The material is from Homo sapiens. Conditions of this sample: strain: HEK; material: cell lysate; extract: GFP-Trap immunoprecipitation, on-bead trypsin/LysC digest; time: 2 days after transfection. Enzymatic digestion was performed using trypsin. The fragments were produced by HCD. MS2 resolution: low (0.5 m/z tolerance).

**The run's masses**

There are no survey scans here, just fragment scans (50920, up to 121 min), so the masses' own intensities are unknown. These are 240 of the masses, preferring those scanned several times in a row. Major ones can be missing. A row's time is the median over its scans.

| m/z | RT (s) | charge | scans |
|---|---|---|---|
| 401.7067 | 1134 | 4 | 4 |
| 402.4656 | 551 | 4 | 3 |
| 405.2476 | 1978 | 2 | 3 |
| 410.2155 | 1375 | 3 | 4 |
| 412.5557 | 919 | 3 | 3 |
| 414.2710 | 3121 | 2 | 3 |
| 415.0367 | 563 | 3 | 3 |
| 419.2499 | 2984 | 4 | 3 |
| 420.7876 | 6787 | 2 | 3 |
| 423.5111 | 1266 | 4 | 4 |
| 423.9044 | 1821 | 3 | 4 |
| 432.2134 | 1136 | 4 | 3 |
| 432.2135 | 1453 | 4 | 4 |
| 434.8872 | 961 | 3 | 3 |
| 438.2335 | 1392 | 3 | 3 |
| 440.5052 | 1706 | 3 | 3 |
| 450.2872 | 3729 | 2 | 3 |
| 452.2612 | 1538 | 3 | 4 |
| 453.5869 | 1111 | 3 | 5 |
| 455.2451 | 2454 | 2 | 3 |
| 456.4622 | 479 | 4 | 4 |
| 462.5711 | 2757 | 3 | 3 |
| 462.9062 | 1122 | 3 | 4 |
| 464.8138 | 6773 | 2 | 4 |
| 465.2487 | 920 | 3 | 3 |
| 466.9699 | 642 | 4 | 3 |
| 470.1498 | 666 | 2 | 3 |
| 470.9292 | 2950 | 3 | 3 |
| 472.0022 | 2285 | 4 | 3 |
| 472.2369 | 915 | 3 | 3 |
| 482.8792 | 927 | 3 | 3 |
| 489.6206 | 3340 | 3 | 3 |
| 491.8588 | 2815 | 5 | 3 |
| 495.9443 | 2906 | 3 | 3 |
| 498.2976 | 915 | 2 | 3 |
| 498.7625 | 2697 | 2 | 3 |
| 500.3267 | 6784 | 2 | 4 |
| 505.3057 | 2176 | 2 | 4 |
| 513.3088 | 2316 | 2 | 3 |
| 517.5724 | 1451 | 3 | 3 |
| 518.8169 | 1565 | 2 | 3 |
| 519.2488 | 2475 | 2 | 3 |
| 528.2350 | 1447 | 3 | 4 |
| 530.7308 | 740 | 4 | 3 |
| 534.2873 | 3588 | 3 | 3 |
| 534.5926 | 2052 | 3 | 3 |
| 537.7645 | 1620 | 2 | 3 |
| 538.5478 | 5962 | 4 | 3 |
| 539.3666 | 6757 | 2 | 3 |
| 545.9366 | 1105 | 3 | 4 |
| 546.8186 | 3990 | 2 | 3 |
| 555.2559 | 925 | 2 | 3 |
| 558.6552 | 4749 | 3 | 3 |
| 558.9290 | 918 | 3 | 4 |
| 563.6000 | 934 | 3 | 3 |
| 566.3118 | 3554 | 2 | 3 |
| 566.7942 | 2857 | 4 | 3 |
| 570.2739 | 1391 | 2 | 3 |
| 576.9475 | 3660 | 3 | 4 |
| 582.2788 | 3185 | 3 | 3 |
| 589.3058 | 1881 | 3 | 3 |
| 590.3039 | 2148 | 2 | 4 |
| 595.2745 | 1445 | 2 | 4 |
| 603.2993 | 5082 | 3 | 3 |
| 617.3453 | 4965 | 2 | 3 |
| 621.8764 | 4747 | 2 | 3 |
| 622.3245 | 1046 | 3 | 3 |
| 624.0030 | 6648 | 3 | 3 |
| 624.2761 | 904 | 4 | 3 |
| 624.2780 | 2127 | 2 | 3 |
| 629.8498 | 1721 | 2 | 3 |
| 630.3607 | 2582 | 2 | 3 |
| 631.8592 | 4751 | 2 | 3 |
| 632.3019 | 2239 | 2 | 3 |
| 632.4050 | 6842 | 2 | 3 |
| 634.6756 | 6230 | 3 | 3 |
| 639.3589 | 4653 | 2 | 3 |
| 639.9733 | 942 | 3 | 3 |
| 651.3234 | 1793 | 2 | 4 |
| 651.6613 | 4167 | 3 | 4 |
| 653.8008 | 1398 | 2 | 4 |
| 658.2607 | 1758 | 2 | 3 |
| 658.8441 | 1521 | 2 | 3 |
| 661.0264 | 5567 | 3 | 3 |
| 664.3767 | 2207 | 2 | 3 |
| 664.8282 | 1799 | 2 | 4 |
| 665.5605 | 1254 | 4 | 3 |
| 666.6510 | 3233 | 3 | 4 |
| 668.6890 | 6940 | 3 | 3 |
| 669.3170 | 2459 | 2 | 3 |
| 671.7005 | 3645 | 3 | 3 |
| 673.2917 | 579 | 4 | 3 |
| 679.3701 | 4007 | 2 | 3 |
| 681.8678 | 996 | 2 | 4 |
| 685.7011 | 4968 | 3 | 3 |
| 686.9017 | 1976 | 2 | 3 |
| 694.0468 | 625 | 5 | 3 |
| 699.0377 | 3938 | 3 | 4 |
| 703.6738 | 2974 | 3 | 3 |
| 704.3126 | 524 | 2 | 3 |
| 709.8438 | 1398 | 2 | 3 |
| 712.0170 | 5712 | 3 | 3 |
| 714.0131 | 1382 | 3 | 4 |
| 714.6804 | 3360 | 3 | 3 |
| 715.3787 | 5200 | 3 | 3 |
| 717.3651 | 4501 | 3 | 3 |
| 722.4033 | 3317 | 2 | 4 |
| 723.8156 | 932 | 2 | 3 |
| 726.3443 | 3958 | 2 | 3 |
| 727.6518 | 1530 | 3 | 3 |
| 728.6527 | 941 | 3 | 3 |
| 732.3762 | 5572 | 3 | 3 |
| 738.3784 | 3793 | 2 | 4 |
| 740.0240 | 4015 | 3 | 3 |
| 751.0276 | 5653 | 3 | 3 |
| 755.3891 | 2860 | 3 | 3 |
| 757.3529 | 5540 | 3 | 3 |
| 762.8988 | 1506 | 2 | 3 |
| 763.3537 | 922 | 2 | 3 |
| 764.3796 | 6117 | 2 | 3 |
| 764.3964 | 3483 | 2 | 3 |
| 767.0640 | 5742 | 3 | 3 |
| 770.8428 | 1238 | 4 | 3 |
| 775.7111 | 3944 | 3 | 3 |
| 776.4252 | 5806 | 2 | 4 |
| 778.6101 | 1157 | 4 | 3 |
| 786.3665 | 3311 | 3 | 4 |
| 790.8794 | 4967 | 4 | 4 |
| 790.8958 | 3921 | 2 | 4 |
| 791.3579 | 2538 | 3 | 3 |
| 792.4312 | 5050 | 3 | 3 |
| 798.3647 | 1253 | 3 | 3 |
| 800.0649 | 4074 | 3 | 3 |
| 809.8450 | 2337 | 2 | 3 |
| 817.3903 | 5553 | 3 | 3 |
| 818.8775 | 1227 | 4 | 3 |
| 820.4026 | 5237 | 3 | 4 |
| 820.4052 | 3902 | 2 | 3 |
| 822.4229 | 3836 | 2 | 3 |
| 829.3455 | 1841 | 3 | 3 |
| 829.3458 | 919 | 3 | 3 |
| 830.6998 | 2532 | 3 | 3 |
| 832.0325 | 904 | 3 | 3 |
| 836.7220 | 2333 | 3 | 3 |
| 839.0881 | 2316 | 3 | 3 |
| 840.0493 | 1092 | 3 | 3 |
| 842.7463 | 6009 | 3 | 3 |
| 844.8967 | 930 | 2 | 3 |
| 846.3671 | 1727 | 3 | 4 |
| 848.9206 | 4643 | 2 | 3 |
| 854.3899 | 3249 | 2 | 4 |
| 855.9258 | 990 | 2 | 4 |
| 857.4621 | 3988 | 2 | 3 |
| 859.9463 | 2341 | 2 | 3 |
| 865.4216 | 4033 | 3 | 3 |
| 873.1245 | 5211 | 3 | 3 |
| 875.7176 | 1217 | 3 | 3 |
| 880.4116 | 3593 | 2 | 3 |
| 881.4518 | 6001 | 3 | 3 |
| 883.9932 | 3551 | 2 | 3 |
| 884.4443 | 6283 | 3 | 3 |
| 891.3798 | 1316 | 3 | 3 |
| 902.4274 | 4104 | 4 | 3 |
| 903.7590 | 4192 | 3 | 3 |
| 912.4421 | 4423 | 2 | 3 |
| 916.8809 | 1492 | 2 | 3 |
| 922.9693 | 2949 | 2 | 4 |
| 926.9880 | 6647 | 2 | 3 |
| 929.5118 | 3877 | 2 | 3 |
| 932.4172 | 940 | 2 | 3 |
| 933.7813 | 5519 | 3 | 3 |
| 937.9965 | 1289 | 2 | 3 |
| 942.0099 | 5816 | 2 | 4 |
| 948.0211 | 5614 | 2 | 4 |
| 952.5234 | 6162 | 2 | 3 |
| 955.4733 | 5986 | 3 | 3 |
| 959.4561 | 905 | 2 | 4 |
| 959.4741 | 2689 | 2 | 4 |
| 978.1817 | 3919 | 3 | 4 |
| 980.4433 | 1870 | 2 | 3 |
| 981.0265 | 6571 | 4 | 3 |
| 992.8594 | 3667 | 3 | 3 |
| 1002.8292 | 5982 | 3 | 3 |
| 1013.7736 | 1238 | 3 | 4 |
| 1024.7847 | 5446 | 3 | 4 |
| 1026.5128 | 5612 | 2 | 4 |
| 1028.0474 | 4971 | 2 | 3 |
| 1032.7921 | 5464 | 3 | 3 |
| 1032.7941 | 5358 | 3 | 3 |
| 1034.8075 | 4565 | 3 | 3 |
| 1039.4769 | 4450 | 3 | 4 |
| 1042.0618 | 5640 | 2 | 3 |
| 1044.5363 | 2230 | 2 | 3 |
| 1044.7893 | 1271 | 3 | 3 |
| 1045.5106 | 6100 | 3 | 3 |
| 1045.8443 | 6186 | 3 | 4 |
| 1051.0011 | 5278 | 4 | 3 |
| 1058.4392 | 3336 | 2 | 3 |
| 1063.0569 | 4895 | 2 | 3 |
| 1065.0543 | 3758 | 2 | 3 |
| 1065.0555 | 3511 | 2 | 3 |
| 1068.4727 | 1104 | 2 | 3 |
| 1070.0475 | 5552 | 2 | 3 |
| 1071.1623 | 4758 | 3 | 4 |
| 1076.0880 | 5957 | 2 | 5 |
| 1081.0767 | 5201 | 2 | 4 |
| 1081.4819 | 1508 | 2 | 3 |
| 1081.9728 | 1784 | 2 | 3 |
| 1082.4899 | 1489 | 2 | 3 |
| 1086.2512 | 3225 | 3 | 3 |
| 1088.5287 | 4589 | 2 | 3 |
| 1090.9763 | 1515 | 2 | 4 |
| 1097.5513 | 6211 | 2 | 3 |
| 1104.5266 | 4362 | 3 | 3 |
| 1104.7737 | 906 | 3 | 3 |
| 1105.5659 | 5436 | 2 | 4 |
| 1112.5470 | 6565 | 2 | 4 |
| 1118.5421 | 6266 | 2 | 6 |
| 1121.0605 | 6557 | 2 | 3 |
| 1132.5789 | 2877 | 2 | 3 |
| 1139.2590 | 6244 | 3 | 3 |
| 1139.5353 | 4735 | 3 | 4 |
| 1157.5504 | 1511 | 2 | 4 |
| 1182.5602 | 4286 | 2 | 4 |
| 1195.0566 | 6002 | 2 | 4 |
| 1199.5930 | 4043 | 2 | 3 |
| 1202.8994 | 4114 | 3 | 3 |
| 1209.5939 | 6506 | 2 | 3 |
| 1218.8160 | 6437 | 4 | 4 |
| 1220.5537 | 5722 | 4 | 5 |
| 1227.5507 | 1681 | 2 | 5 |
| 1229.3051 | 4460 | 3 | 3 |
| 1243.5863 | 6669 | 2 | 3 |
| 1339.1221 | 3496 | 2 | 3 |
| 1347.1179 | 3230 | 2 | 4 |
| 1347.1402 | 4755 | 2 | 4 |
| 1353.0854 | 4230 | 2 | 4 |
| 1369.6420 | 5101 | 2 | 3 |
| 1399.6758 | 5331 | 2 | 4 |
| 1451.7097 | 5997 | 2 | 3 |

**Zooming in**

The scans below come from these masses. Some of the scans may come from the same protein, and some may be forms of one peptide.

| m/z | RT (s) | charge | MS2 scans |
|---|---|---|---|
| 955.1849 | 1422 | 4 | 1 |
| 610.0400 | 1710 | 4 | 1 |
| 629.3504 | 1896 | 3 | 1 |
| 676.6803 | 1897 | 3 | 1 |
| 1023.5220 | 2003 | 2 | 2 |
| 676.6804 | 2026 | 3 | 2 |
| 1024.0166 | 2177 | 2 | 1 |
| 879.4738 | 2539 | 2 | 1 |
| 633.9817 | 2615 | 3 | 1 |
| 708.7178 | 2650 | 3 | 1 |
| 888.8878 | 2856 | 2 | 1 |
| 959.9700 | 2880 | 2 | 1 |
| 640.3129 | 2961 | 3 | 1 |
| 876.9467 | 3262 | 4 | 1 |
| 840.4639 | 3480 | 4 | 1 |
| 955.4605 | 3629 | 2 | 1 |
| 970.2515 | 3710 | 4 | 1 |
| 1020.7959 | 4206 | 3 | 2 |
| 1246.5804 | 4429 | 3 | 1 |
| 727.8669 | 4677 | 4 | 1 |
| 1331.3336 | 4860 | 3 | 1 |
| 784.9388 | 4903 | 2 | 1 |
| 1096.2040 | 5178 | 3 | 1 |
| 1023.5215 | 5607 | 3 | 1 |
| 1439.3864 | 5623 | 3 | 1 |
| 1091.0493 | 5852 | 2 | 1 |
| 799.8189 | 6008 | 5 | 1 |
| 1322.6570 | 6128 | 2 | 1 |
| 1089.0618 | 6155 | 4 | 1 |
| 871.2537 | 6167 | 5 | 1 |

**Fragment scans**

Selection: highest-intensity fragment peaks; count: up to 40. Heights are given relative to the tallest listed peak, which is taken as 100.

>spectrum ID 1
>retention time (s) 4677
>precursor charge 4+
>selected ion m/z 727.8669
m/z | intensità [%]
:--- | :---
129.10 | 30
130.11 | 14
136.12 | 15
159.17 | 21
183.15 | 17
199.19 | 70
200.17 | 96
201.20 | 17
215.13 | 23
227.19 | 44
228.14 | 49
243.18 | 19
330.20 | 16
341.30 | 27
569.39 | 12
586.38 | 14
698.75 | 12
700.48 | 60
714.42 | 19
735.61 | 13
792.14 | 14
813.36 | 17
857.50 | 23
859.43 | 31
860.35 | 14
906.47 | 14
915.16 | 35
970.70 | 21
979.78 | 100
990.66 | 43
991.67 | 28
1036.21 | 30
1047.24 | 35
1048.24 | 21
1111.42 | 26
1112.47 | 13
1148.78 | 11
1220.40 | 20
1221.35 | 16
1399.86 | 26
Peak assignments: y18 2+ = 990.66, y19 2+ = 1047.24, y19 3+ = 698.75, y20 2+ = 1111.42, y22 2+ = 1220.40, b2 = 228.14, b3 = 341.30, y1-H2O = 129.10, a2 = 200.17, b15-NH3 2+ or b15-H2O 2+ = 813.36
Assignment: NLIESMQIN(deam)GSVLKNGSLTNHFSFEK
Estimated probability: 30%
Next best: NLIESMQINGSVLKN(deam)GSLTNHFSFEK (20%)
Protein: Trifunctional purine biosynthetic protein adenosine-3 (GART, P22102), if the peptide is right

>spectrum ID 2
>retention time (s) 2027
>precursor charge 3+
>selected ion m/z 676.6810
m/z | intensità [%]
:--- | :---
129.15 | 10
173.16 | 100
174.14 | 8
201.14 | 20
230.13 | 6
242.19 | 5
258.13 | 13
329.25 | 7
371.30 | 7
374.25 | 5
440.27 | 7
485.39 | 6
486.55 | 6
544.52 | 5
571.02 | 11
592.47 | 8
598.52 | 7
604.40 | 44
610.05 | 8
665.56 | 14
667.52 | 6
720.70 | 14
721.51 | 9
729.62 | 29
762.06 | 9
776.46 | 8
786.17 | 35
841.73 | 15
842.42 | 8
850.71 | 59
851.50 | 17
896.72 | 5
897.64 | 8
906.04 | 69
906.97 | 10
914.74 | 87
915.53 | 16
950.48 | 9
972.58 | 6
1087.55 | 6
Peak assignments: no ion series assigned
Assignment: unidentified

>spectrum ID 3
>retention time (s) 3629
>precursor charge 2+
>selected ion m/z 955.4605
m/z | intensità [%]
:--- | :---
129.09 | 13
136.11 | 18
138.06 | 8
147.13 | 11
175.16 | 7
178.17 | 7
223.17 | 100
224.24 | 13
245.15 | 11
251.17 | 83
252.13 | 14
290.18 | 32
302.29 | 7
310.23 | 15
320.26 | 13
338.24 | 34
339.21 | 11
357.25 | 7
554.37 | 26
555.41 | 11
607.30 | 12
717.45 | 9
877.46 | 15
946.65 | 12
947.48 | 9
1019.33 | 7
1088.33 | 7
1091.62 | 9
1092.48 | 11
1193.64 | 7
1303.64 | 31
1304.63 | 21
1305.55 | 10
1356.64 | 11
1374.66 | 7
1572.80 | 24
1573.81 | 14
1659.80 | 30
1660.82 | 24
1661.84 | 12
Peak assignments: y1 = 147.13, y4 = 554.37, y5 = 717.45, y7 = 877.46, y9 = 1091.62, y11 = 1303.64, y12 = 1374.66, y14 = 1572.80, y15 = 1659.80, b2 = 251.17, b3 = 338.24, b6 = 607.30, b12 = 1193.64, b13 = 1356.64, y1-H2O = 129.09, b3-H2O = 320.26, a2 = 223.17, y2 or a3 = 310.23, parent-H2O 2+ = 946.65, immonium Y = 136.11, y4 isotope = 555.41, y11 isotope = 1304.63, y14 isotope = 1573.81, y15 isotope = 1660.82
Assignment: HISPTAPDTLGCYPFYK
Estimated probability: 90%
Protein: DNA polymerase delta subunit 2 (POLD2, P49005)

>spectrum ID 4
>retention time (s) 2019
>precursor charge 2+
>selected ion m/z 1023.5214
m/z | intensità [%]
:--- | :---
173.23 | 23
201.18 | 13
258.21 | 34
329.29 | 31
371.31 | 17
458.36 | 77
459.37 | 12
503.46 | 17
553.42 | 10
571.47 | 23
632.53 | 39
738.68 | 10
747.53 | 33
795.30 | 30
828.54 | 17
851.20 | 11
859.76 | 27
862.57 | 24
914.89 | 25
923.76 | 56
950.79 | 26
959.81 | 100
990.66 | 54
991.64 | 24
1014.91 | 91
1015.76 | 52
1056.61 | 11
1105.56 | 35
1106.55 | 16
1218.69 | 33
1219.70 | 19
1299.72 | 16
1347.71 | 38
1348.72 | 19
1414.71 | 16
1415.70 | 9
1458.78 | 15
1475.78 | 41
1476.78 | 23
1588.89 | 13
Peak assignments: y4 = 503.46, y5 = 632.53, y6 = 747.53, y7 = 862.57, y8 = 990.66, y9 = 1105.56, y10 = 1218.69, y11 = 1347.71, y12 = 1475.78, y12 2+ = 738.68, y13 = 1588.89, y13 2+ = 795.30, y14 2+ = 859.76, y15 2+ = 923.76, b2 = 201.18, b3 = 329.29, b4 = 458.36, b5 = 571.47, b7 = 828.54, b9 = 1056.61, b11 = 1299.72, b12 = 1414.71, b16 2+ = 950.79, y12-NH3 = 1458.78, b5-H2O = 553.42, a2 = 173.23, parent-H2O 2+ = 1014.91, b4 isotope = 459.37, y8 isotope = 991.64, y9 isotope = 1106.55, y10 isotope = 1219.70, y11 isotope = 1348.72, b12 isotope = 1415.70, y12 isotope = 1476.78
Assignment: SIQEIQELDKDDESLRK
Estimated probability: 99%
Protein: Rho GDP-dissociation inhibitor 1 (ARHGDIA, P52565)

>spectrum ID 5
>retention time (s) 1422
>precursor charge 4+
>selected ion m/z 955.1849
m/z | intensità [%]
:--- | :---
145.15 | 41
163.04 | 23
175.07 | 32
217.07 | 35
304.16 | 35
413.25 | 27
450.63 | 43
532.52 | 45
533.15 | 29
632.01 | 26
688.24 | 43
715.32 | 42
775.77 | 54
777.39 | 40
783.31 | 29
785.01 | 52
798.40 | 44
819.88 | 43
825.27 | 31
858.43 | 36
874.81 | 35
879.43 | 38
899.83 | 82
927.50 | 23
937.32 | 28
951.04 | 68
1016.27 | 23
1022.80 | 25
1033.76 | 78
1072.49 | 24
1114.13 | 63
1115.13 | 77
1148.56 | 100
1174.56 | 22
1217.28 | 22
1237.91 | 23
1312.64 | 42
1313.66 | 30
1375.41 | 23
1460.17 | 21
Peak assignments: y7 2+ = 450.63, y13 2+ = 798.40, y16 2+ = 951.04, y18 2+ = 1022.80, y23 3+ = 858.43, b6 = 533.15, b15-H2O = 1312.64, y1 or a2 = 175.07, y2 or b3 = 304.16, y7 or y15 2+ = 899.83, b15-H2O isotope = 1313.66
Assignment: SDTATGGESAGHATSSQEPSGCSDQRPAEDLNIRVER via the M+2 peak
Estimated probability: 90%
Protein: UBX domain-containing protein 4 (UBXN4, Q92575)

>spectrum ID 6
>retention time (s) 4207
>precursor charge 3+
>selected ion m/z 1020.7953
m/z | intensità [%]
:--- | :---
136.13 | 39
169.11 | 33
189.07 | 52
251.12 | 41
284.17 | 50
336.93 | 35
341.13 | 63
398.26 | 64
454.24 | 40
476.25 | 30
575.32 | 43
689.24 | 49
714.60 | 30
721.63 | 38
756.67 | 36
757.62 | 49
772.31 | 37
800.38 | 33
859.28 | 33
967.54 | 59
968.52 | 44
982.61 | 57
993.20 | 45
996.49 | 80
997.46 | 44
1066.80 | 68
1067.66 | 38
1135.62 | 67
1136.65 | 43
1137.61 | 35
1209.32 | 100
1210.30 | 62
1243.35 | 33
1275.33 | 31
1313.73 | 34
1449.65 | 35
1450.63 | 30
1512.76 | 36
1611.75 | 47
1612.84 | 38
Peak assignments: y10 = 996.49, y15 = 1449.65, b9 = 982.61, b12 = 1313.73, b13 2+ = 721.63, b14 = 1512.76, b15 = 1611.75, immonium Y = 136.13, y10 isotope = 997.46, y15 isotope = 1450.63, b15 isotope = 1612.84
Assignment: YTELPHGAISEDQAVGPADIPCDSTGQTST
Estimated probability: 60%
Protein: dCTP pyrophosphatase 1 (DCTPP1, Q9H773), if the peptide is right

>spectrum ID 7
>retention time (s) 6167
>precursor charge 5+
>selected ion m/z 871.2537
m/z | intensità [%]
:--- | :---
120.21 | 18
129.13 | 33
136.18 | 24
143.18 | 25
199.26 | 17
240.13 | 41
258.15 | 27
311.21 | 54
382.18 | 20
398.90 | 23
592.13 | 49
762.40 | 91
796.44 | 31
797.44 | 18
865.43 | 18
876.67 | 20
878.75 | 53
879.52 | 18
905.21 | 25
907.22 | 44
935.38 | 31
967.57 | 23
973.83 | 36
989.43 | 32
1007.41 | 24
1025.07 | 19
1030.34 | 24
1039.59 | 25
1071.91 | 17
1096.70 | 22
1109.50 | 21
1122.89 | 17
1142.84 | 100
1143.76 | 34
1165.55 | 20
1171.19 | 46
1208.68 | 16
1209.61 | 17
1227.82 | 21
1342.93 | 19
Peak assignments: y10 2+ = 592.13, y17 2+ = 973.83, y18 2+ = 1030.34, y20 2+ = 1142.84, y22 2+ = 1227.82, y24 2+ = 1342.93, y28 3+ = 1071.91, y29 3+ = 1109.50, y31 3+ = 1171.19, y32 3+ = 1208.68, b2 = 258.15, b2-H2O = 240.13, b3-H2O = 311.21, b4-H2O = 382.18, y20 3+ or y13 2+ = 762.40, y15 2+ or b16-H2O 2+ = 876.67, y10-NH3 or y31-NH3 3+ = 1165.55, immonium Y = 136.18
Assignment: EQAASELIGQLYDHITEAVPQLHGEVLLDDRTHLTIGNR
Estimated probability: 90%
Protein: Probable proline--tRNA ligase, mitochondrial (PARS2, Q7L3T8)

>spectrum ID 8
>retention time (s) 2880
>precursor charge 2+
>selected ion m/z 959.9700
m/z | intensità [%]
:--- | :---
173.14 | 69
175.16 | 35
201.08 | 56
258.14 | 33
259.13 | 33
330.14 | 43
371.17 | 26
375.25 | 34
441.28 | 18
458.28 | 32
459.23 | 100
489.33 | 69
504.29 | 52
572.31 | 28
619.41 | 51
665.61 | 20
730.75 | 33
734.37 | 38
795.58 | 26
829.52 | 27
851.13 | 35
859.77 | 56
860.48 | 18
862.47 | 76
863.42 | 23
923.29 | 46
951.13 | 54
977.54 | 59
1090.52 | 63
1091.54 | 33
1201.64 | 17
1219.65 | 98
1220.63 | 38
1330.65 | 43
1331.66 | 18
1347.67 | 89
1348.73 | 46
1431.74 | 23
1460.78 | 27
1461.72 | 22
Peak assignments: y1 = 175.16, y3 = 375.25, y4 = 504.29, y5 = 619.41, y6 = 734.37, y7 = 862.47, y8 = 977.54, y8 2+ = 489.33, y9 = 1090.52, y10 = 1219.65, y11 = 1347.67, y12 = 1460.78, y12 2+ = 730.75, y13 2+ = 795.58, b2 = 201.08, b3 = 330.14, b4 = 459.23, b5 = 572.31, b7 = 829.52, y10-H2O = 1201.64, y11-H2O 2+ = 665.61, b4-H2O = 441.28, a2 = 173.14, parent-H2O 2+ = 951.13, y7 isotope = 863.42, y9 isotope = 1091.54, y10 isotope = 1220.63, y11 isotope = 1348.73, y12 isotope = 1461.72
Assignment: SIQ(deam)EIQELDKDDESLR
Estimated probability: 99%
Protein: Rho GDP-dissociation inhibitor 1 (ARHGDIA, P52565)

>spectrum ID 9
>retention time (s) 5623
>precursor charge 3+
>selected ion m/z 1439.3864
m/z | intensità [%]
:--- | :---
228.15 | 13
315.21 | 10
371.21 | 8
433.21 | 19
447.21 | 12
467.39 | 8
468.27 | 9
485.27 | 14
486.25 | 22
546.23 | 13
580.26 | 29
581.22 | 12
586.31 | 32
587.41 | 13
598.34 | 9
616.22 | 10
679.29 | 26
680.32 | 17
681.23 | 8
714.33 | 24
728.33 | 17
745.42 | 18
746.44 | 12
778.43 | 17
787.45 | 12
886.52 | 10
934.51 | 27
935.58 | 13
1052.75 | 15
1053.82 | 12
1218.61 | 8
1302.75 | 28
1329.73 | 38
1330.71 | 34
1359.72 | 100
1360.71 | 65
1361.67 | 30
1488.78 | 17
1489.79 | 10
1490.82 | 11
Peak assignments: y4 = 433.21, y5 = 580.26, y6 = 679.29, y7 = 778.43, y9 = 934.51, y13 = 1359.72, y14 = 1488.78, y20 2+ = 1052.75, b5-NH3 = 546.23, b8-H2O = 886.52, y5 isotope = 581.22, y9 isotope = 935.58, y13 isotope = 1360.71, y14 isotope = 1489.79
Assignment: VHGLRNVQAEEMVEFSSGLKGMSLNLEPDNVGVVVFGNDK via the M+1 peak
Estimated probability: 35%
Next best: VHGLRN(deam)VQAEEMVEFSSGLKGMSLNLEPDNVGVVVFGNDK (10%); VHGLRNVQAEEMVEFSSGLKGMSLN(deam)LEPDNVGVVVFGNDK (10%)
Protein: ATP synthase F(1) complex subunit alpha, mitochondrial (ATP5F1A, P25705), if the peptide is right

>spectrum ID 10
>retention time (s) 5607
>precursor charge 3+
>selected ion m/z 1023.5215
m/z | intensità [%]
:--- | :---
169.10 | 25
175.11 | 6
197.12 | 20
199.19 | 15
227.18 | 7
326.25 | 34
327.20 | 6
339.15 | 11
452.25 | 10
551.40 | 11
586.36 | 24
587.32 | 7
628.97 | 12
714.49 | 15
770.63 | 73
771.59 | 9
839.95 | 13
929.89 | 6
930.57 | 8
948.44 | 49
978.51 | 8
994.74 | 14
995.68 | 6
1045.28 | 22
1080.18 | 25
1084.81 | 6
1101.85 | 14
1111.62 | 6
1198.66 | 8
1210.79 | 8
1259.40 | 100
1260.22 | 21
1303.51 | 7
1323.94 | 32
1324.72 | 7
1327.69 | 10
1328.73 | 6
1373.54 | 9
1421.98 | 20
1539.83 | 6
Peak assignments: y1 = 175.11, y10 2+ = 628.97, y13 = 1539.83, y13 2+ = 770.63, y16 2+ = 929.89, y17 2+ = 994.74, y18 2+ = 1045.28, y19 2+ = 1101.85, y22 2+ = 1259.40, y22 3+ = 839.95, y23 2+ = 1323.94, y24 2+ = 1373.54, y25 2+ = 1421.98, y25 3+ = 948.44, b2 = 227.18, a2 = 199.19, y21 2+ or b11 = 1210.79
Assignment: LLPVEPCDLTEGFDPSVPPRTPQEYLR
Estimated probability: 90%
Protein: Gem-associated protein 2 (GEMIN2, O14893)

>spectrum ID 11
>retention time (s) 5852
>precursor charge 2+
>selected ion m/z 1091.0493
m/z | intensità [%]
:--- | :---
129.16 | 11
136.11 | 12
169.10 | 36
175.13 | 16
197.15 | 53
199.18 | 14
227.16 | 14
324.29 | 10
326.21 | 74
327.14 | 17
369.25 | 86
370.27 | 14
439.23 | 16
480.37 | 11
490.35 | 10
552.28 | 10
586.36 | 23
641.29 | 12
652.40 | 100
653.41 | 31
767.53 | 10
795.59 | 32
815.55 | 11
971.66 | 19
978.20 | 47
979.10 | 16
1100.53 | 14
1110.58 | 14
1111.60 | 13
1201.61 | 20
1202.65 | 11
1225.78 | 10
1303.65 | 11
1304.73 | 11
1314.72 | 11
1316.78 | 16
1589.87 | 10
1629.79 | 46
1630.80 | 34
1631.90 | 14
Compared with scan 10, the neutral mass is about 887.46 Da lighter. The peaks in common include scan 10's b2 and y1. Shifted by that mass, divided by the ion's charge: that scan's y13 to 652.40 (y6 here), y22 2+ to 815.55 (y15 2+ here), y25 2+ to 978.20 (y18 2+ here).
Peak assignments: y1 = 175.13, y3 = 369.25, y6 = 652.40, y7 = 767.53, y9 = 971.66, y10 = 1100.53, y11 = 1201.61, y12 = 1314.72, y15 = 1629.79, y15 2+ = 815.55, y18 2+ = 978.20, b2 = 227.16, b3 = 324.29, b5 = 552.28, a2 = 199.18, y3 isotope = 370.27, y6 isotope = 653.41, y11 isotope = 1202.65, y15 isotope = 1630.80
Assignment: LLPVEPCDLTEGFDPSVPPR
Estimated probability: 90%
Protein: Gem-associated protein 2 (GEMIN2, O14893)

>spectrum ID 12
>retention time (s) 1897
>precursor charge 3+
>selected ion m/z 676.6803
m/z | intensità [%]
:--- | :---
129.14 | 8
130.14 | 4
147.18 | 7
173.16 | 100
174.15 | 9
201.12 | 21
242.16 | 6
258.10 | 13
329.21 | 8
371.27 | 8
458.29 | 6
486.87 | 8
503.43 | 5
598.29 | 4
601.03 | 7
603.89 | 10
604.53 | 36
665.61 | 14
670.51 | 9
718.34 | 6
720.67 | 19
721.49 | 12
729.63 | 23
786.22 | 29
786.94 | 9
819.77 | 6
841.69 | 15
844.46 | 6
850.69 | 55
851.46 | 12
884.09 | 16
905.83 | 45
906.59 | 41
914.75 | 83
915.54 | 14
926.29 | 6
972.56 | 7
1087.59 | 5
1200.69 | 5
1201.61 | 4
Peak assignments: y1 = 147.18, y4 = 503.43, y7 = 844.46, y8 = 972.56, y9 = 1087.59, y10 = 1200.69, y10 2+ = 601.03, y11 2+ = 665.61, y13 2+ = 786.22, y14 2+ = 850.69, y15 2+ = 914.75, b2 = 201.12, b3 = 329.21, b4 = 458.29, y1-H2O = 129.14, y12-H2O 2+ = 720.67, y14-H2O 2+ = 841.69, a2 = 173.16, y12 2+ or y6 = 729.63, y10 isotope = 1201.61
Assignment: SIQEIQELDKDD(-h2o)ESLRK
Estimated probability: 35%
Next best: SIQEIQELDKDDE(-h2o)SLRK (25%); SIQEIQELDKD(-h2o)DESLRK (20%)
Protein: Rho GDP-dissociation inhibitor 1 (ARHGDIA, P52565)

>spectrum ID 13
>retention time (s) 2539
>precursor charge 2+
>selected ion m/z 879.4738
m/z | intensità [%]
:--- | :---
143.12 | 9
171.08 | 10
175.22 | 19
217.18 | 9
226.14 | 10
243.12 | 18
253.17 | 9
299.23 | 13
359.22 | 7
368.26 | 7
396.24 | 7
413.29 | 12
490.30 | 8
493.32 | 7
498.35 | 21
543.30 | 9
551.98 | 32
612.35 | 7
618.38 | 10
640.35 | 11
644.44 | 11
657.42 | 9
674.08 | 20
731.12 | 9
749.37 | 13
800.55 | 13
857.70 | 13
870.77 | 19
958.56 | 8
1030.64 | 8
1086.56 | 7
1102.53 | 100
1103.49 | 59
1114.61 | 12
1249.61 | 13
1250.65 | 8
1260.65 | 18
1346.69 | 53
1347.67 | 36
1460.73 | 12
Peak assignments: y1 = 175.22, y3 = 359.22, y6 = 644.44, y8 = 800.55, y10 = 1030.64, y12 = 1260.65, b4 = 498.35, b8 = 958.56, b10 = 1114.61, b2-NH3 = 253.17, a10 = 1086.56, parent-H2O 2+ = 870.77
Assignment: IRLDTETEGVPSTAIR
Estimated probability: 90%
Protein: Cyclin-dependent kinase 2 (CDK2, P24941)

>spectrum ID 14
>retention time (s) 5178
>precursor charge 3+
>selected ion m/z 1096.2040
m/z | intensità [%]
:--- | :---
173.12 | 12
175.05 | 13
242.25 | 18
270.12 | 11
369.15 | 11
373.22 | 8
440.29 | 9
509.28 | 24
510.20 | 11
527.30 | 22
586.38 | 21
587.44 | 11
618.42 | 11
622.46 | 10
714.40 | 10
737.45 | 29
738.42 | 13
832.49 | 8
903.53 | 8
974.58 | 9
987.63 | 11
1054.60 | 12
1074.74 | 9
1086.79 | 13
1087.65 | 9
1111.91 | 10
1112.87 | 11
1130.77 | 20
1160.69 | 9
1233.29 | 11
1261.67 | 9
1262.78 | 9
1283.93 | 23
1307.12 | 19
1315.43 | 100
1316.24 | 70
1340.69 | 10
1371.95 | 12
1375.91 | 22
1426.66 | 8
Peak assignments: y1 = 175.05, y5 = 527.30, y7 = 737.45, y10 = 1054.60, y14 = 1426.66, y19 2+ = 987.63, y21 2+ = 1086.79, y26 2+ = 1315.43, y4-NH3 = 373.22, y5-H2O = 509.28, y6-H2O = 622.46, y8-H2O = 832.49, b3-H2O = 270.12, a2 = 173.12, b4-H2O or y7 2+ = 369.15, y27 2+ or b28-H2O 2+ = 1371.95, y5-H2O isotope = 510.20, y7 isotope = 738.42
Assignment: SISVSALPASDSPTPSFSEGLSDTCIPLHASGR
Estimated probability: 90%
Protein: Kinase suppressor of Ras 1 (KSR1, Q8IVT5)

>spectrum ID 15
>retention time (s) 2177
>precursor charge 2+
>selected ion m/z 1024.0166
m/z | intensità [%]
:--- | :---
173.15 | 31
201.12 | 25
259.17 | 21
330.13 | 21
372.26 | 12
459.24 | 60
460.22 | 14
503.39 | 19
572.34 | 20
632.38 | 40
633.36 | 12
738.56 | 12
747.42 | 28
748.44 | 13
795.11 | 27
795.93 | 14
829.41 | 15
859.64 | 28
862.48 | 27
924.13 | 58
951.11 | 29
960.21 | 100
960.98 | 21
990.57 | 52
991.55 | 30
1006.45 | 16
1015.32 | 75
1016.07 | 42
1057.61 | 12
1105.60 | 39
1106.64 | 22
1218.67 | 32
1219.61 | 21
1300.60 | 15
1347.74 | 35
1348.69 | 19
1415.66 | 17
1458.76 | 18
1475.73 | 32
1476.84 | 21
Relative to scan 4, this peptide measures about 0.99 Da heavier. The peaks in common include that scan's y9, y10, y11, y12, y12 2+, y13 2+, y14 2+ and y15 2+.
Peak assignments: y4 = 503.39, y5 = 632.38, y6 = 747.42, y7 = 862.48, y8 = 990.57, y9 = 1105.60, y10 = 1218.67, y11 = 1347.74, y12 = 1475.73, y12 2+ = 738.56, y13 2+ = 795.11, y14 2+ = 859.64, y15 2+ = 924.13, b2 = 201.12, b3 = 330.13, b4 = 459.24, b5 = 572.34, b7 = 829.41, b9 = 1057.61, b11 = 1300.60, b12 = 1415.66, b16 2+ = 951.11, y12-NH3 = 1458.76, a2 = 173.15, parent-H2O 2+ = 1015.32, b4 isotope = 460.22, y5 isotope = 633.36, y6 isotope = 748.44, y8 isotope = 991.55, y9 isotope = 1106.64, y10 isotope = 1219.61, y11 isotope = 1348.69, y12 isotope = 1476.84
Assignment: SIQ(deam)EIQELDKDDESLRK
Estimated probability: 99%
Protein: Rho GDP-dissociation inhibitor 1 (ARHGDIA, P52565)

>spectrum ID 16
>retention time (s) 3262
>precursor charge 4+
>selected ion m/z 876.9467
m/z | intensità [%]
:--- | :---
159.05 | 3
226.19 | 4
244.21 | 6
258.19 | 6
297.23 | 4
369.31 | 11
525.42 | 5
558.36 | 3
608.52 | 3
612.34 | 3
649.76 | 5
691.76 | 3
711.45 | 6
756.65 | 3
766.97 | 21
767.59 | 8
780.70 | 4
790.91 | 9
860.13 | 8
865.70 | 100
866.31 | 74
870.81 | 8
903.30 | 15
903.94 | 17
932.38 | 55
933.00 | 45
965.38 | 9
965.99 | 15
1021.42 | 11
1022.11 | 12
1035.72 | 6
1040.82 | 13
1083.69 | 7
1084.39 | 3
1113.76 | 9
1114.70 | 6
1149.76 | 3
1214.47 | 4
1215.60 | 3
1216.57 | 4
Peak assignments: y3 = 369.31, y24 2+ = 1149.76, y24 3+ = 766.97, y27 3+ = 865.70, y28 3+ = 903.30, y29 3+ = 932.38, y30 3+ = 965.38, b2 = 258.19, b6 = 612.34, b7 = 711.45, b25 2+ = 1214.47, y10 or y32 3+ = 1021.42
Assignment: WAEGPAVSLPQAPQPQAGGWGR(me)GGGGGARPAAEPPR
Estimated probability: 20%
Next best: WAEGPAVSLPQAPQPQAGGWGRGGGGGAR(me)PAAEPPR (15%)
Protein: DENN domain-containing protein 11 (DENND11, A4D1U4), if the peptide is right

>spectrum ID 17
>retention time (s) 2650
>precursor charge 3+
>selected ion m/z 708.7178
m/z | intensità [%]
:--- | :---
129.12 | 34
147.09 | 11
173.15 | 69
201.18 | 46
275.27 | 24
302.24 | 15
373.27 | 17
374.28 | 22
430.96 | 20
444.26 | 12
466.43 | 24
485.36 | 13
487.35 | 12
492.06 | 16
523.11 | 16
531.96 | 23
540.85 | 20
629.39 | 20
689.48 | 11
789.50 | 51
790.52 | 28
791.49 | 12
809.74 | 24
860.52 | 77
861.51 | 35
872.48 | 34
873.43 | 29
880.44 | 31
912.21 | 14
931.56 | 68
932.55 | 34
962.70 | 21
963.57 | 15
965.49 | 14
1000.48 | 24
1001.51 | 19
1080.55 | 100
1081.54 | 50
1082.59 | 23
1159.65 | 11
Peak assignments: y1 = 147.09, y2 = 275.27, y3 = 374.28, y4 = 487.35, y7 = 789.50, y8 = 860.52, y8 2+ = 430.96, y9 = 931.56, y9 2+ = 466.43, y10 2+ = 523.11, y11 = 1159.65, y17 2+ = 912.21, y18 2+ = 962.70, b2 = 201.18, b3 = 302.24, b9 = 965.49, b10 = 1080.55, b10 2+ = 540.85, y1-H2O = 129.12, b10-H2O 2+ = 531.96, a2 = 173.15, y7 isotope = 790.52, y8 isotope = 861.51, y9 isotope = 932.55, b10 isotope = 1081.54
Assignment: SLTYKESGVDIAAGNMLVKK
Estimated probability: 99%
Protein: Trifunctional purine biosynthetic protein adenosine-3 (GART, P22102)

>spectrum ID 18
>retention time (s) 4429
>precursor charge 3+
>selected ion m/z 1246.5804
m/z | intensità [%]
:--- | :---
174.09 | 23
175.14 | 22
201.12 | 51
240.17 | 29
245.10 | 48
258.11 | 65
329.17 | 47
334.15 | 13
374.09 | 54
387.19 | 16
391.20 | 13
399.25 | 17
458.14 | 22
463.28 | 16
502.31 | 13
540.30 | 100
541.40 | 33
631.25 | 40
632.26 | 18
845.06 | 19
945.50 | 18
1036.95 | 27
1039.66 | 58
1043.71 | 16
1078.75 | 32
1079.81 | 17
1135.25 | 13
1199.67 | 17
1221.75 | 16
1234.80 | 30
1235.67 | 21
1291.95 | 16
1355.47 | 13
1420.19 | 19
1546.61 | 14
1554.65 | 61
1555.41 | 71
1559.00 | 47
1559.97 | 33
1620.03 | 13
Peak assignments: y5 = 540.30, y8 = 945.50, y19 2+ = 1078.75, y20 2+ = 1135.25, y22 2+ = 1234.80, y24 2+ = 1355.47, y28 2+ = 1554.65, y28 3+ = 1036.95, b1 = 174.09, b2 = 245.10, b3 = 374.09, b4 = 502.31, b5 = 631.25, y2-NH3 = 258.11, y3-NH3 = 329.17, y5 isotope = 541.40, b5 isotope = 632.26
Assignment: (ac)-MAEQEPTAEQLAQIAAENEEDEHSVNYKPPAQK
Estimated probability: 90%
Protein: Rho GDP-dissociation inhibitor 1 (ARHGDIA, P52565)

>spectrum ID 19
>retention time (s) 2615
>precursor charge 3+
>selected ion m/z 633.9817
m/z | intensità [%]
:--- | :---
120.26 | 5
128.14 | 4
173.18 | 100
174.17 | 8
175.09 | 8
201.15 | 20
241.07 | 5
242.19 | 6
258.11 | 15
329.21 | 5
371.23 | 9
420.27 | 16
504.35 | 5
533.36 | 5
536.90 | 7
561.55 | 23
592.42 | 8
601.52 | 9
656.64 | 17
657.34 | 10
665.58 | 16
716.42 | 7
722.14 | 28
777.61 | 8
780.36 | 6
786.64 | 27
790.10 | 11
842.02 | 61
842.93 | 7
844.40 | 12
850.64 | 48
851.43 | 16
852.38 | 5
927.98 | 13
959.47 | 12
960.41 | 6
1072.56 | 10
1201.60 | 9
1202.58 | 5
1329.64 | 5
Compared with scan 4, this peptide measures about 146.10 Da lighter. Recurring here: scan 4's b2 and b3. Shifted by that mass: that scan's y7 to 716.42 (y6 here), y8 to 844.40 (y7 here), y9 to 959.47 (y8 here), y10 to 1072.56 (y9 here), y11 to 1201.60 (y10 here).
Peak assignments: y4 = 504.35, y6 = 716.42, y7 = 844.40, y8 = 959.47, y9 = 1072.56, y9 2+ = 536.90, y10 = 1201.60, y10 2+ = 601.52, y11 = 1329.64, y11 2+ = 665.58, y12 2+ = 722.14, y13 2+ = 786.64, y14 2+ = 850.64, b2 = 201.15, b3 = 329.21, y10-H2O 2+ = 592.42, y13-H2O 2+ = 777.61, a2 = 173.18, y8 isotope = 960.41, y10 isotope = 1202.58
Assignment: SIQEIQELDKDD(-h2o)ESLR
Estimated probability: 55%
Next best: SIQEIQELDKD(-h2o)DESLR (30%)
Protein: Rho GDP-dissociation inhibitor 1 (ARHGDIA, P52565), if the peptide is right

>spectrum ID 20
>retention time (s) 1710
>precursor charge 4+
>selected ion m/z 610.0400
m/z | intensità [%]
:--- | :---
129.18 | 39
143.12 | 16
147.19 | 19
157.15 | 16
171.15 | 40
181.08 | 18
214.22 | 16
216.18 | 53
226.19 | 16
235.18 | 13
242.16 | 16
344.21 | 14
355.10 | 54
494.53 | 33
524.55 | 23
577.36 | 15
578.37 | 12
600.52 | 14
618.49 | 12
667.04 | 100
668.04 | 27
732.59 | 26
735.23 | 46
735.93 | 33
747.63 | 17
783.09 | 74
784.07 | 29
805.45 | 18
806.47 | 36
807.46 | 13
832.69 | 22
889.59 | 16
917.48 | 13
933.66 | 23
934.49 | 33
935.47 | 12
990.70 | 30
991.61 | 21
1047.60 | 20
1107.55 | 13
Peak assignments: y1 = 147.19, y9 = 1107.55, y10 2+ = 618.49, y11 2+ = 667.04, y12 2+ = 732.59, y13 2+ = 783.09, y14 2+ = 832.69, y15 2+ = 889.59, y17 2+ = 990.70, b2 = 216.18, b3 = 344.21, y1-H2O = 129.18
Assignment: SQQLDSNVTMPKSEDEEGWKK via the M+1 peak
Estimated probability: 98%
Protein: Gem-associated protein 2 (GEMIN2, O14893)

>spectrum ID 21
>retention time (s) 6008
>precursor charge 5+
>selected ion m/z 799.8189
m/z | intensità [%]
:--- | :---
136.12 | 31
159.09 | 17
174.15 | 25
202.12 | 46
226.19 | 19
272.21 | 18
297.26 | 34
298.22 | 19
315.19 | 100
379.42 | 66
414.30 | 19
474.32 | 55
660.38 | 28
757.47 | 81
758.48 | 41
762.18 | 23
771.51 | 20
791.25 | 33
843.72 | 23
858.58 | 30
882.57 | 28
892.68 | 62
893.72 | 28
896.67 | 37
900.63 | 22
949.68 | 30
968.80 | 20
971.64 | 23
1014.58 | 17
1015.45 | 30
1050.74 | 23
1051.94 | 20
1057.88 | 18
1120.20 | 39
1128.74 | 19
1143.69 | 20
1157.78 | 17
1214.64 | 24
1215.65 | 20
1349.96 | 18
Peak assignments: y2 = 272.21, y4 = 474.32, y5 = 660.38, y6 = 757.47, y6 2+ = 379.42, y8 = 1014.58, y10 = 1214.64, y15 2+ = 892.68, y19 2+ = 1128.74, y28 3+ = 1057.88, y30 3+ = 1143.69, b2 = 202.12, b3 = 315.19, b4 = 414.30, b19 2+ = 968.80, b3-H2O = 297.26, a2 = 174.15, immonium Y = 136.12, immonium W = 159.09, y6 isotope = 758.48
Assignment: NSLVGPAWQTGLHHLAGPVYIFAITHSLEQPWTTPR
Estimated probability: 90%
Protein: TELO2-interacting protein 2 (TTI2, Q6NXR4)

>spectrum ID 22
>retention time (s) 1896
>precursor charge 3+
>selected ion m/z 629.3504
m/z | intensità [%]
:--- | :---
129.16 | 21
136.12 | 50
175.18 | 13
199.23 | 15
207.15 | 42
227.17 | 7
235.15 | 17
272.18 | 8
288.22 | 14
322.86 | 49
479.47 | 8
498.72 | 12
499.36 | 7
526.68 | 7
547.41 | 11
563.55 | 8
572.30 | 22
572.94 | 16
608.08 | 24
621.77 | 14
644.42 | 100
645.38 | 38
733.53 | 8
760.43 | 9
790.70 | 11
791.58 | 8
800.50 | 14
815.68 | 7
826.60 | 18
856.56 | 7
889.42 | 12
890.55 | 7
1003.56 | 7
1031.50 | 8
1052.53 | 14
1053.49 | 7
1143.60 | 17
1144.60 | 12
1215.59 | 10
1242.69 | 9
Relative to scan 13, the neutral mass is about 128.10 Da heavier. Shared peaks include scan 13's y1, y6 and y8. Shifted by that mass: scan 13's b10 to 1242.69 (b11 here).
Peak assignments: y1 = 175.18, y2 = 288.22, y5 = 547.41, y6 = 644.42, y6 2+ = 322.86, y8 = 800.50, b7 = 856.56, b8 2+ = 479.47, b10 = 1143.60, b10 2+ = 572.30, b11 = 1242.69, b10-H2O 2+ = 563.55, b11 2+ or y12-H2O 2+ = 621.77, y6 isotope = 645.38, b10 isotope = 1144.60
Assignment: KIRLDTETEGVPSTAIR
Estimated probability: 99%
Protein: Cyclin-dependent kinase 2 (CDK2, P24941)

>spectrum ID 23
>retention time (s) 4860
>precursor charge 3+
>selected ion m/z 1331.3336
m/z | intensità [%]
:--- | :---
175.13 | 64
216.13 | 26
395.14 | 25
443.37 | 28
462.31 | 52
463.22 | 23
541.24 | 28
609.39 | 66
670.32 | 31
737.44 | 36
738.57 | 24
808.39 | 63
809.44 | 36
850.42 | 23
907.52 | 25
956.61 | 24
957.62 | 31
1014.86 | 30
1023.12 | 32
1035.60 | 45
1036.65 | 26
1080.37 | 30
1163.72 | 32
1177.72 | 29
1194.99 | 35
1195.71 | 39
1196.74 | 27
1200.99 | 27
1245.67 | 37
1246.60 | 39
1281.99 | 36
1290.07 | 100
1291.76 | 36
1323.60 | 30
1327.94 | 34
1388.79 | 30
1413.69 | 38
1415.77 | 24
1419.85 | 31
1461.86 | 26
Peak assignments: y1 = 175.13, y4 = 462.31, y5 = 609.39, y6 = 737.44, y7 = 808.39, y8 = 907.52, y9 = 1035.60, y10 = 1163.72, y11 = 1291.76, y12 = 1419.85, y22 2+ = 1290.07, b4 = 443.37, b6 = 670.32, b9 = 957.62, b12 = 1245.67, b14 = 1413.69, y7 isotope = 809.44, y9 isotope = 1036.65
Assignment: KQSVNISLSGCQPAPEGYSPTLQWQQQQVAQFSTVR via the M+1 peak
Estimated probability: 90%
Protein: Gem-associated protein 2 (GEMIN2, O14893)

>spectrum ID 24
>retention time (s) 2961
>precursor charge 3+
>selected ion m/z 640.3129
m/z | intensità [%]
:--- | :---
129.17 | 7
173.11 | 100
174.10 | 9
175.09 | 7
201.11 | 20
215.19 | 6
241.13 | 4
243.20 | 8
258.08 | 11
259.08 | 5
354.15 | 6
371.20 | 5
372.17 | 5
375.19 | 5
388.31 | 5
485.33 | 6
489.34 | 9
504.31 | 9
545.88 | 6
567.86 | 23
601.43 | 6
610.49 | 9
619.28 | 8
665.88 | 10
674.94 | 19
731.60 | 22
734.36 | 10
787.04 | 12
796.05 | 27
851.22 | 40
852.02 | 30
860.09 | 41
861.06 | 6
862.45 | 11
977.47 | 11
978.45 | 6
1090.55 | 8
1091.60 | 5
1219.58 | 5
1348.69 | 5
Same neutral mass as scan 8, in a different charge state. A modification may sit on another residue here, which would move the fragments between the two sites. The peaks in common include that scan's y5, y6, y7, y8, y8 2+, y9, y10 and y13 2+.
Peak assignments: y3 = 375.19, y4 = 504.31, y5 = 619.28, y6 = 734.36, y7 = 862.45, y8 = 977.47, y8 2+ = 489.34, y9 = 1090.55, y9 2+ = 545.88, y10 = 1219.58, y10 2+ = 610.49, y11 = 1348.69, y11 2+ = 674.94, y12 2+ = 731.60, y13 2+ = 796.05, y14 2+ = 860.09, b2 = 201.11, y11-H2O 2+ = 665.88, y13-H2O 2+ = 787.04, a2 = 173.11, y8 isotope = 978.45, y9 isotope = 1091.60
Assignment: SIQEIQ(deam)ELDKDDESLR
Estimated probability: 98%
Protein: Rho GDP-dissociation inhibitor 1 (ARHGDIA, P52565)

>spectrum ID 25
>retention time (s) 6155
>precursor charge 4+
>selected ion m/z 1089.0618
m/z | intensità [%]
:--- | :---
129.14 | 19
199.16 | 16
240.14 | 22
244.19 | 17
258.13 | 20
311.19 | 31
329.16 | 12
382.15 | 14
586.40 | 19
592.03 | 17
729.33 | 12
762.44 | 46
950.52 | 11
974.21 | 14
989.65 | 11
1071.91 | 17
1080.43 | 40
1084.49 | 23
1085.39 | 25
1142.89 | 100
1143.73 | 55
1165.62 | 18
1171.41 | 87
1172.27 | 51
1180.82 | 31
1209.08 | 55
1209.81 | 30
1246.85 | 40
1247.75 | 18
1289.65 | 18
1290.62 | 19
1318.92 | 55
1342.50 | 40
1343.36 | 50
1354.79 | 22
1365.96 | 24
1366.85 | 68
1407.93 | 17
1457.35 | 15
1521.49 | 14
Peak assignments: y10 2+ = 592.03, y20 2+ = 1142.89, y28 3+ = 1071.91, y31 3+ = 1171.41, y32 3+ = 1209.08, y34 3+ = 1289.65, b2 = 258.13, b3 = 329.16, b5 2+ = 244.19, b7 = 729.33, y10-NH3 = 1165.62, b2-H2O = 240.14, b3-H2O = 311.19, b4-H2O = 382.15, y20 3+ or y13 2+ = 762.44, y19-H2O 2+ or y19-NH3 2+ = 1085.39, y24 2+ or y36 3+ = 1342.50, b25 2+ or y37 3+ = 1365.96, parent-H2O 4+ = 1084.49
Assignment: EQAASELIGQLYDHITEAVPQLHGEVLLDDRTHLTIGNR via the M+1 peak
Estimated probability: 75%
Protein: Probable proline--tRNA ligase, mitochondrial (PARS2, Q7L3T8), if the peptide is right

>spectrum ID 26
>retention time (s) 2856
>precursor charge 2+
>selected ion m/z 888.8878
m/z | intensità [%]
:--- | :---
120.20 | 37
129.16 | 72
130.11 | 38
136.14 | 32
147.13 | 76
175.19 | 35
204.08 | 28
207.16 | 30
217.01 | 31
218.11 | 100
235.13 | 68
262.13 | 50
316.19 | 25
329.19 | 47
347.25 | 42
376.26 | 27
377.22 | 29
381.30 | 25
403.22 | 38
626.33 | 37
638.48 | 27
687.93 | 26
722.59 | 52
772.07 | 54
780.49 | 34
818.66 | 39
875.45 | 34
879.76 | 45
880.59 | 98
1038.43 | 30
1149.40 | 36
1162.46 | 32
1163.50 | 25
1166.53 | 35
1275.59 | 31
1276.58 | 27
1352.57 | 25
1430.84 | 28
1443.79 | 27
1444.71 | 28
Peak assignments: y1 = 147.13, y2 = 204.08, y8 = 780.49, y10 = 1038.43, y11 = 1166.53, y13 = 1352.57, b2 = 262.13, y1-H2O = 129.16, parent-H2O 2+ = 879.76, immonium Y = 136.14
Assignment: FNYSVQEESDTCLGGK
Estimated probability: 90%
Protein: BRCA2 and CDKN1A-interacting protein (BCCIP, Q9P287)

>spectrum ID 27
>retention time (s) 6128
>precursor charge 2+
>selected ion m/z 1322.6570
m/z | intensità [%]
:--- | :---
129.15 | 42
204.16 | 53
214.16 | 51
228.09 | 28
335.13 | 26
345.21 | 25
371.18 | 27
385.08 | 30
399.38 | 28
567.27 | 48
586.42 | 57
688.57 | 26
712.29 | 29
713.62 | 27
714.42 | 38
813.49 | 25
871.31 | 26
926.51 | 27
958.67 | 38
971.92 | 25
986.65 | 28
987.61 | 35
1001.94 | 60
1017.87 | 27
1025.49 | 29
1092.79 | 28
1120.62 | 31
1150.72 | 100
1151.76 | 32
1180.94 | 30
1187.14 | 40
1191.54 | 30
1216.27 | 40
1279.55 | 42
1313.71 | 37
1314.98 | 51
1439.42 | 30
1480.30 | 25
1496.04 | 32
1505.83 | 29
Peak assignments: y2 = 204.16, y3 = 335.13, y9 = 1120.62, y10 = 1191.54, y12 = 1505.83, y16 2+ = 958.67, y17 2+ = 1001.94, y20 2+ = 1150.72, y21 2+ = 1216.27, b2 = 214.16, b3 = 345.21, y1-H2O = 129.15, b7-NH3 = 712.29, parent-H2O 2+ = 1313.71
Assignment: VNMPSLSPAELWQATNRWDLMGK
Estimated probability: 90%
Protein: Probable proline--tRNA ligase, mitochondrial (PARS2, Q7L3T8)

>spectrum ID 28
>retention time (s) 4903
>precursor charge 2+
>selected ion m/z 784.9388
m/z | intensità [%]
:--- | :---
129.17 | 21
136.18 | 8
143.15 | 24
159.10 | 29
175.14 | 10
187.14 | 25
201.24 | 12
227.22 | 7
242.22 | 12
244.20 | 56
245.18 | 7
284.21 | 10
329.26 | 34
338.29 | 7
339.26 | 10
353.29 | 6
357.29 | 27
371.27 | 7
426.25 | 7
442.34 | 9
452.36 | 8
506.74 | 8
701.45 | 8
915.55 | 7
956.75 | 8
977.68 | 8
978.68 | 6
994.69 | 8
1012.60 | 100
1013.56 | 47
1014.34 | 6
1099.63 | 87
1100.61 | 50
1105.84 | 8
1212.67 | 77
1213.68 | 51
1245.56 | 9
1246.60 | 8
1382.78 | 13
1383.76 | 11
Peak assignments: y1 = 175.14, y2 = 338.29, y7 = 915.55, y8 = 1012.60, y8 2+ = 506.74, y9 = 1099.63, y10 = 1212.67, y12 = 1382.78, b2 = 187.14, b3 = 244.20, b4 = 357.29, y8-H2O = 994.69, b3-NH3 = 227.22, b4-H2O = 339.26, b5-H2O = 452.36, a2 = 159.10, a4 = 329.26, a5 = 442.34, immonium Y = 136.18, y8 isotope = 1013.56, y9 isotope = 1100.61, y10 isotope = 1213.68, y12 isotope = 1383.76
Assignment: SVGILSPSYTLLYR
Estimated probability: 99%
Protein: DENN domain-containing protein 11 (DENND11, A4D1U4)

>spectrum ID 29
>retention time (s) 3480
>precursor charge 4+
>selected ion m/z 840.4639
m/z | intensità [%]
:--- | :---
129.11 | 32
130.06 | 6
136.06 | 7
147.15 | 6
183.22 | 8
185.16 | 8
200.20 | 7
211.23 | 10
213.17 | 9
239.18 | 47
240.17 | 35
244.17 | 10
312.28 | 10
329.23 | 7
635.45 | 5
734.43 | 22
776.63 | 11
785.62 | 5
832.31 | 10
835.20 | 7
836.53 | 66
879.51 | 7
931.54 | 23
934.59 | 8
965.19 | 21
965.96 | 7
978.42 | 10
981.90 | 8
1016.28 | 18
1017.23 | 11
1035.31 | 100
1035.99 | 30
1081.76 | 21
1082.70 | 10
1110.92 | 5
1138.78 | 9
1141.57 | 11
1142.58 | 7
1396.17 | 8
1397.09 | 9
Peak assignments: no ion series assigned
Assignment: none found

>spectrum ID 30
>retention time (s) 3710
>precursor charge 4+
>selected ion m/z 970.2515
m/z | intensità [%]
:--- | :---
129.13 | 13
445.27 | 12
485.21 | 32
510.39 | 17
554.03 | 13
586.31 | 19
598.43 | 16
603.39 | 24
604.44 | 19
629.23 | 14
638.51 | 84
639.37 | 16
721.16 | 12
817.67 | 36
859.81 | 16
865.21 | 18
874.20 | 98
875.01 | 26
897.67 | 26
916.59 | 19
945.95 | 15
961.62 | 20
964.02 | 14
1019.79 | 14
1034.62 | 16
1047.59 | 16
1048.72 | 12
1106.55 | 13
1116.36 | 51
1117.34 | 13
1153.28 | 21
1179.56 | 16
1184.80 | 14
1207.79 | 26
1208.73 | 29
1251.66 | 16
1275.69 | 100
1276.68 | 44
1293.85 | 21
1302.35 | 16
Peak assignments: y4 = 445.27, y6 = 603.39, y11 = 1034.62, y14 = 1275.69, y14 2+ = 638.51, b9 = 1019.79, b9 2+ = 510.39, b10 = 1106.55, b10 2+ = 554.03, b11 = 1207.79, b16 2+ = 817.67, b17 2+ = 874.20, b22 2+ = 1116.36, b25 2+ = 1251.66, b26 2+ = 1302.35, y1-H2O = 129.13, y6-NH3 = 586.31, y14 isotope = 1276.68
Assignment: ILRDVHTALSTPGSGQLPGTNDLASTPGSGSSSISAGLQK
Estimated probability: 90%
Protein: Disabled homolog 2-interacting protein (DAB2IP, Q5VWQ8)

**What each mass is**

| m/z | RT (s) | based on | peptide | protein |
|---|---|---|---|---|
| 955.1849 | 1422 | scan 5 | SDTATGGESAGHATSSQEPSGCSDQRPAEDLNIRVER via the M+2 peak | UBXN4 |
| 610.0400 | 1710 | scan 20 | SQQLDSNVTMPKSEDEEGWKK via the M+1 peak | GEMIN2 |
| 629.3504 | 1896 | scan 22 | KIRLDTETEGVPSTAIR | CDK2 |
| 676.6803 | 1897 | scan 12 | SIQEIQELDKDD(-h2o)ESLRK (site uncertain) | ARHGDIA |
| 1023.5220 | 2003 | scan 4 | SIQEIQELDKDDESLRK | ARHGDIA |
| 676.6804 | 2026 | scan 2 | unlabelled | - |
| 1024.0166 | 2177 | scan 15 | SIQ(deam)EIQELDKDDESLRK | ARHGDIA |
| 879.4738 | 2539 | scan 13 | IRLDTETEGVPSTAIR | CDK2 |
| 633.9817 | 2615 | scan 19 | SIQEIQELDKDD(-h2o)ESLR (uncertain) | ARHGDIA, if the peptide is right |
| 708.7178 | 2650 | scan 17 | SLTYKESGVDIAAGNMLVKK | GART |
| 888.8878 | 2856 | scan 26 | FNYSVQEESDTCLGGK | BCCIP |
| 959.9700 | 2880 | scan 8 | SIQ(deam)EIQELDKDDESLR | ARHGDIA |
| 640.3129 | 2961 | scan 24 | SIQEIQ(deam)ELDKDDESLR | ARHGDIA |
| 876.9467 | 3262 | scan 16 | WAEGPAVSLPQAPQPQAGGWGR(me)GGGGGARPAAEPPR (only a guess) | DENND11, if the peptide is right |
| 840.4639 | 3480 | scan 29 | unlabelled | - |
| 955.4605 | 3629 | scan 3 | HISPTAPDTLGCYPFYK | POLD2 |
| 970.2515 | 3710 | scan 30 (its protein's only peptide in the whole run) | ILRDVHTALSTPGSGQLPGTNDLASTPGSGSSSISAGLQK | DAB2IP (rests on one peptide) |
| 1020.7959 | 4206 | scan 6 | YTELPHGAISEDQAVGPADIPCDSTGQTST (uncertain) | DCTPP1, if the peptide is right |
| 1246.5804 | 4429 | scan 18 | (ac)-MAEQEPTAEQLAQIAAENEEDEHSVNYKPPAQK | ARHGDIA |
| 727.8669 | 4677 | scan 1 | NLIESMQIN(deam)GSVLKNGSLTNHFSFEK (only a guess) | GART, if the peptide is right |
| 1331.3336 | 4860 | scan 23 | KQSVNISLSGCQPAPEGYSPTLQWQQQQVAQFSTVR via the M+1 peak | GEMIN2 |
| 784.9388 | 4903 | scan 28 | SVGILSPSYTLLYR | DENND11 |
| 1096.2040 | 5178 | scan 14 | SISVSALPASDSPTPSFSEGLSDTCIPLHASGR | KSR1 |
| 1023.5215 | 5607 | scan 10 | LLPVEPCDLTEGFDPSVPPRTPQEYLR | GEMIN2 |
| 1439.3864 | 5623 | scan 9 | VHGLRNVQAEEMVEFSSGLKGMSLNLEPDNVGVVVFGNDK via the M+1 peak (only a guess) | ATP5F1A, if the peptide is right |
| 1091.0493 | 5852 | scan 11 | LLPVEPCDLTEGFDPSVPPR | GEMIN2 |
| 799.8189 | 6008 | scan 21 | NSLVGPAWQTGLHHLAGPVYIFAITHSLEQPWTTPR | TTI2 |
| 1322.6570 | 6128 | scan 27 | VNMPSLSPAELWQATNRWDLMGK | PARS2 |
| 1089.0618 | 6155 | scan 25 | EQAASELIGQLYDHITEAVPQLHGEVLLDDRTHLTIGNR via the M+1 peak (uncertain) | PARS2, if the peptide is right |
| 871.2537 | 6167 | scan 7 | EQAASELIGQLYDHITEAVPQLHGEVLLDDRTHLTIGNR | PARS2 |

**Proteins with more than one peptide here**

- Scans 4, 8, 12, 15, 18 and 24: 3 peptides of Rho GDP-dissociation inhibitor 1 (ARHGDIA, P52565). These scans cover residues 1-50 of its 204 residues. Scan 19 may belong here too.
- Scans 7 and 27: 2 peptides of Probable proline--tRNA ligase, mitochondrial (PARS2, Q7L3T8). These scans cover residues 117-139 and 383-421 of its 475 residues. Scan 25 may belong here too.
- Scans 10, 11, 20 and 23: 4 peptides of Gem-associated protein 2 (GEMIN2, O14893). These scans cover residues 28-54, 79-114 and 126-146 of its 280 residues.
- Scans 13 and 22: 2 peptides of Cyclin-dependent kinase 2 (CDK2, P24941). These scans cover residues 34-50 of its 298 residues.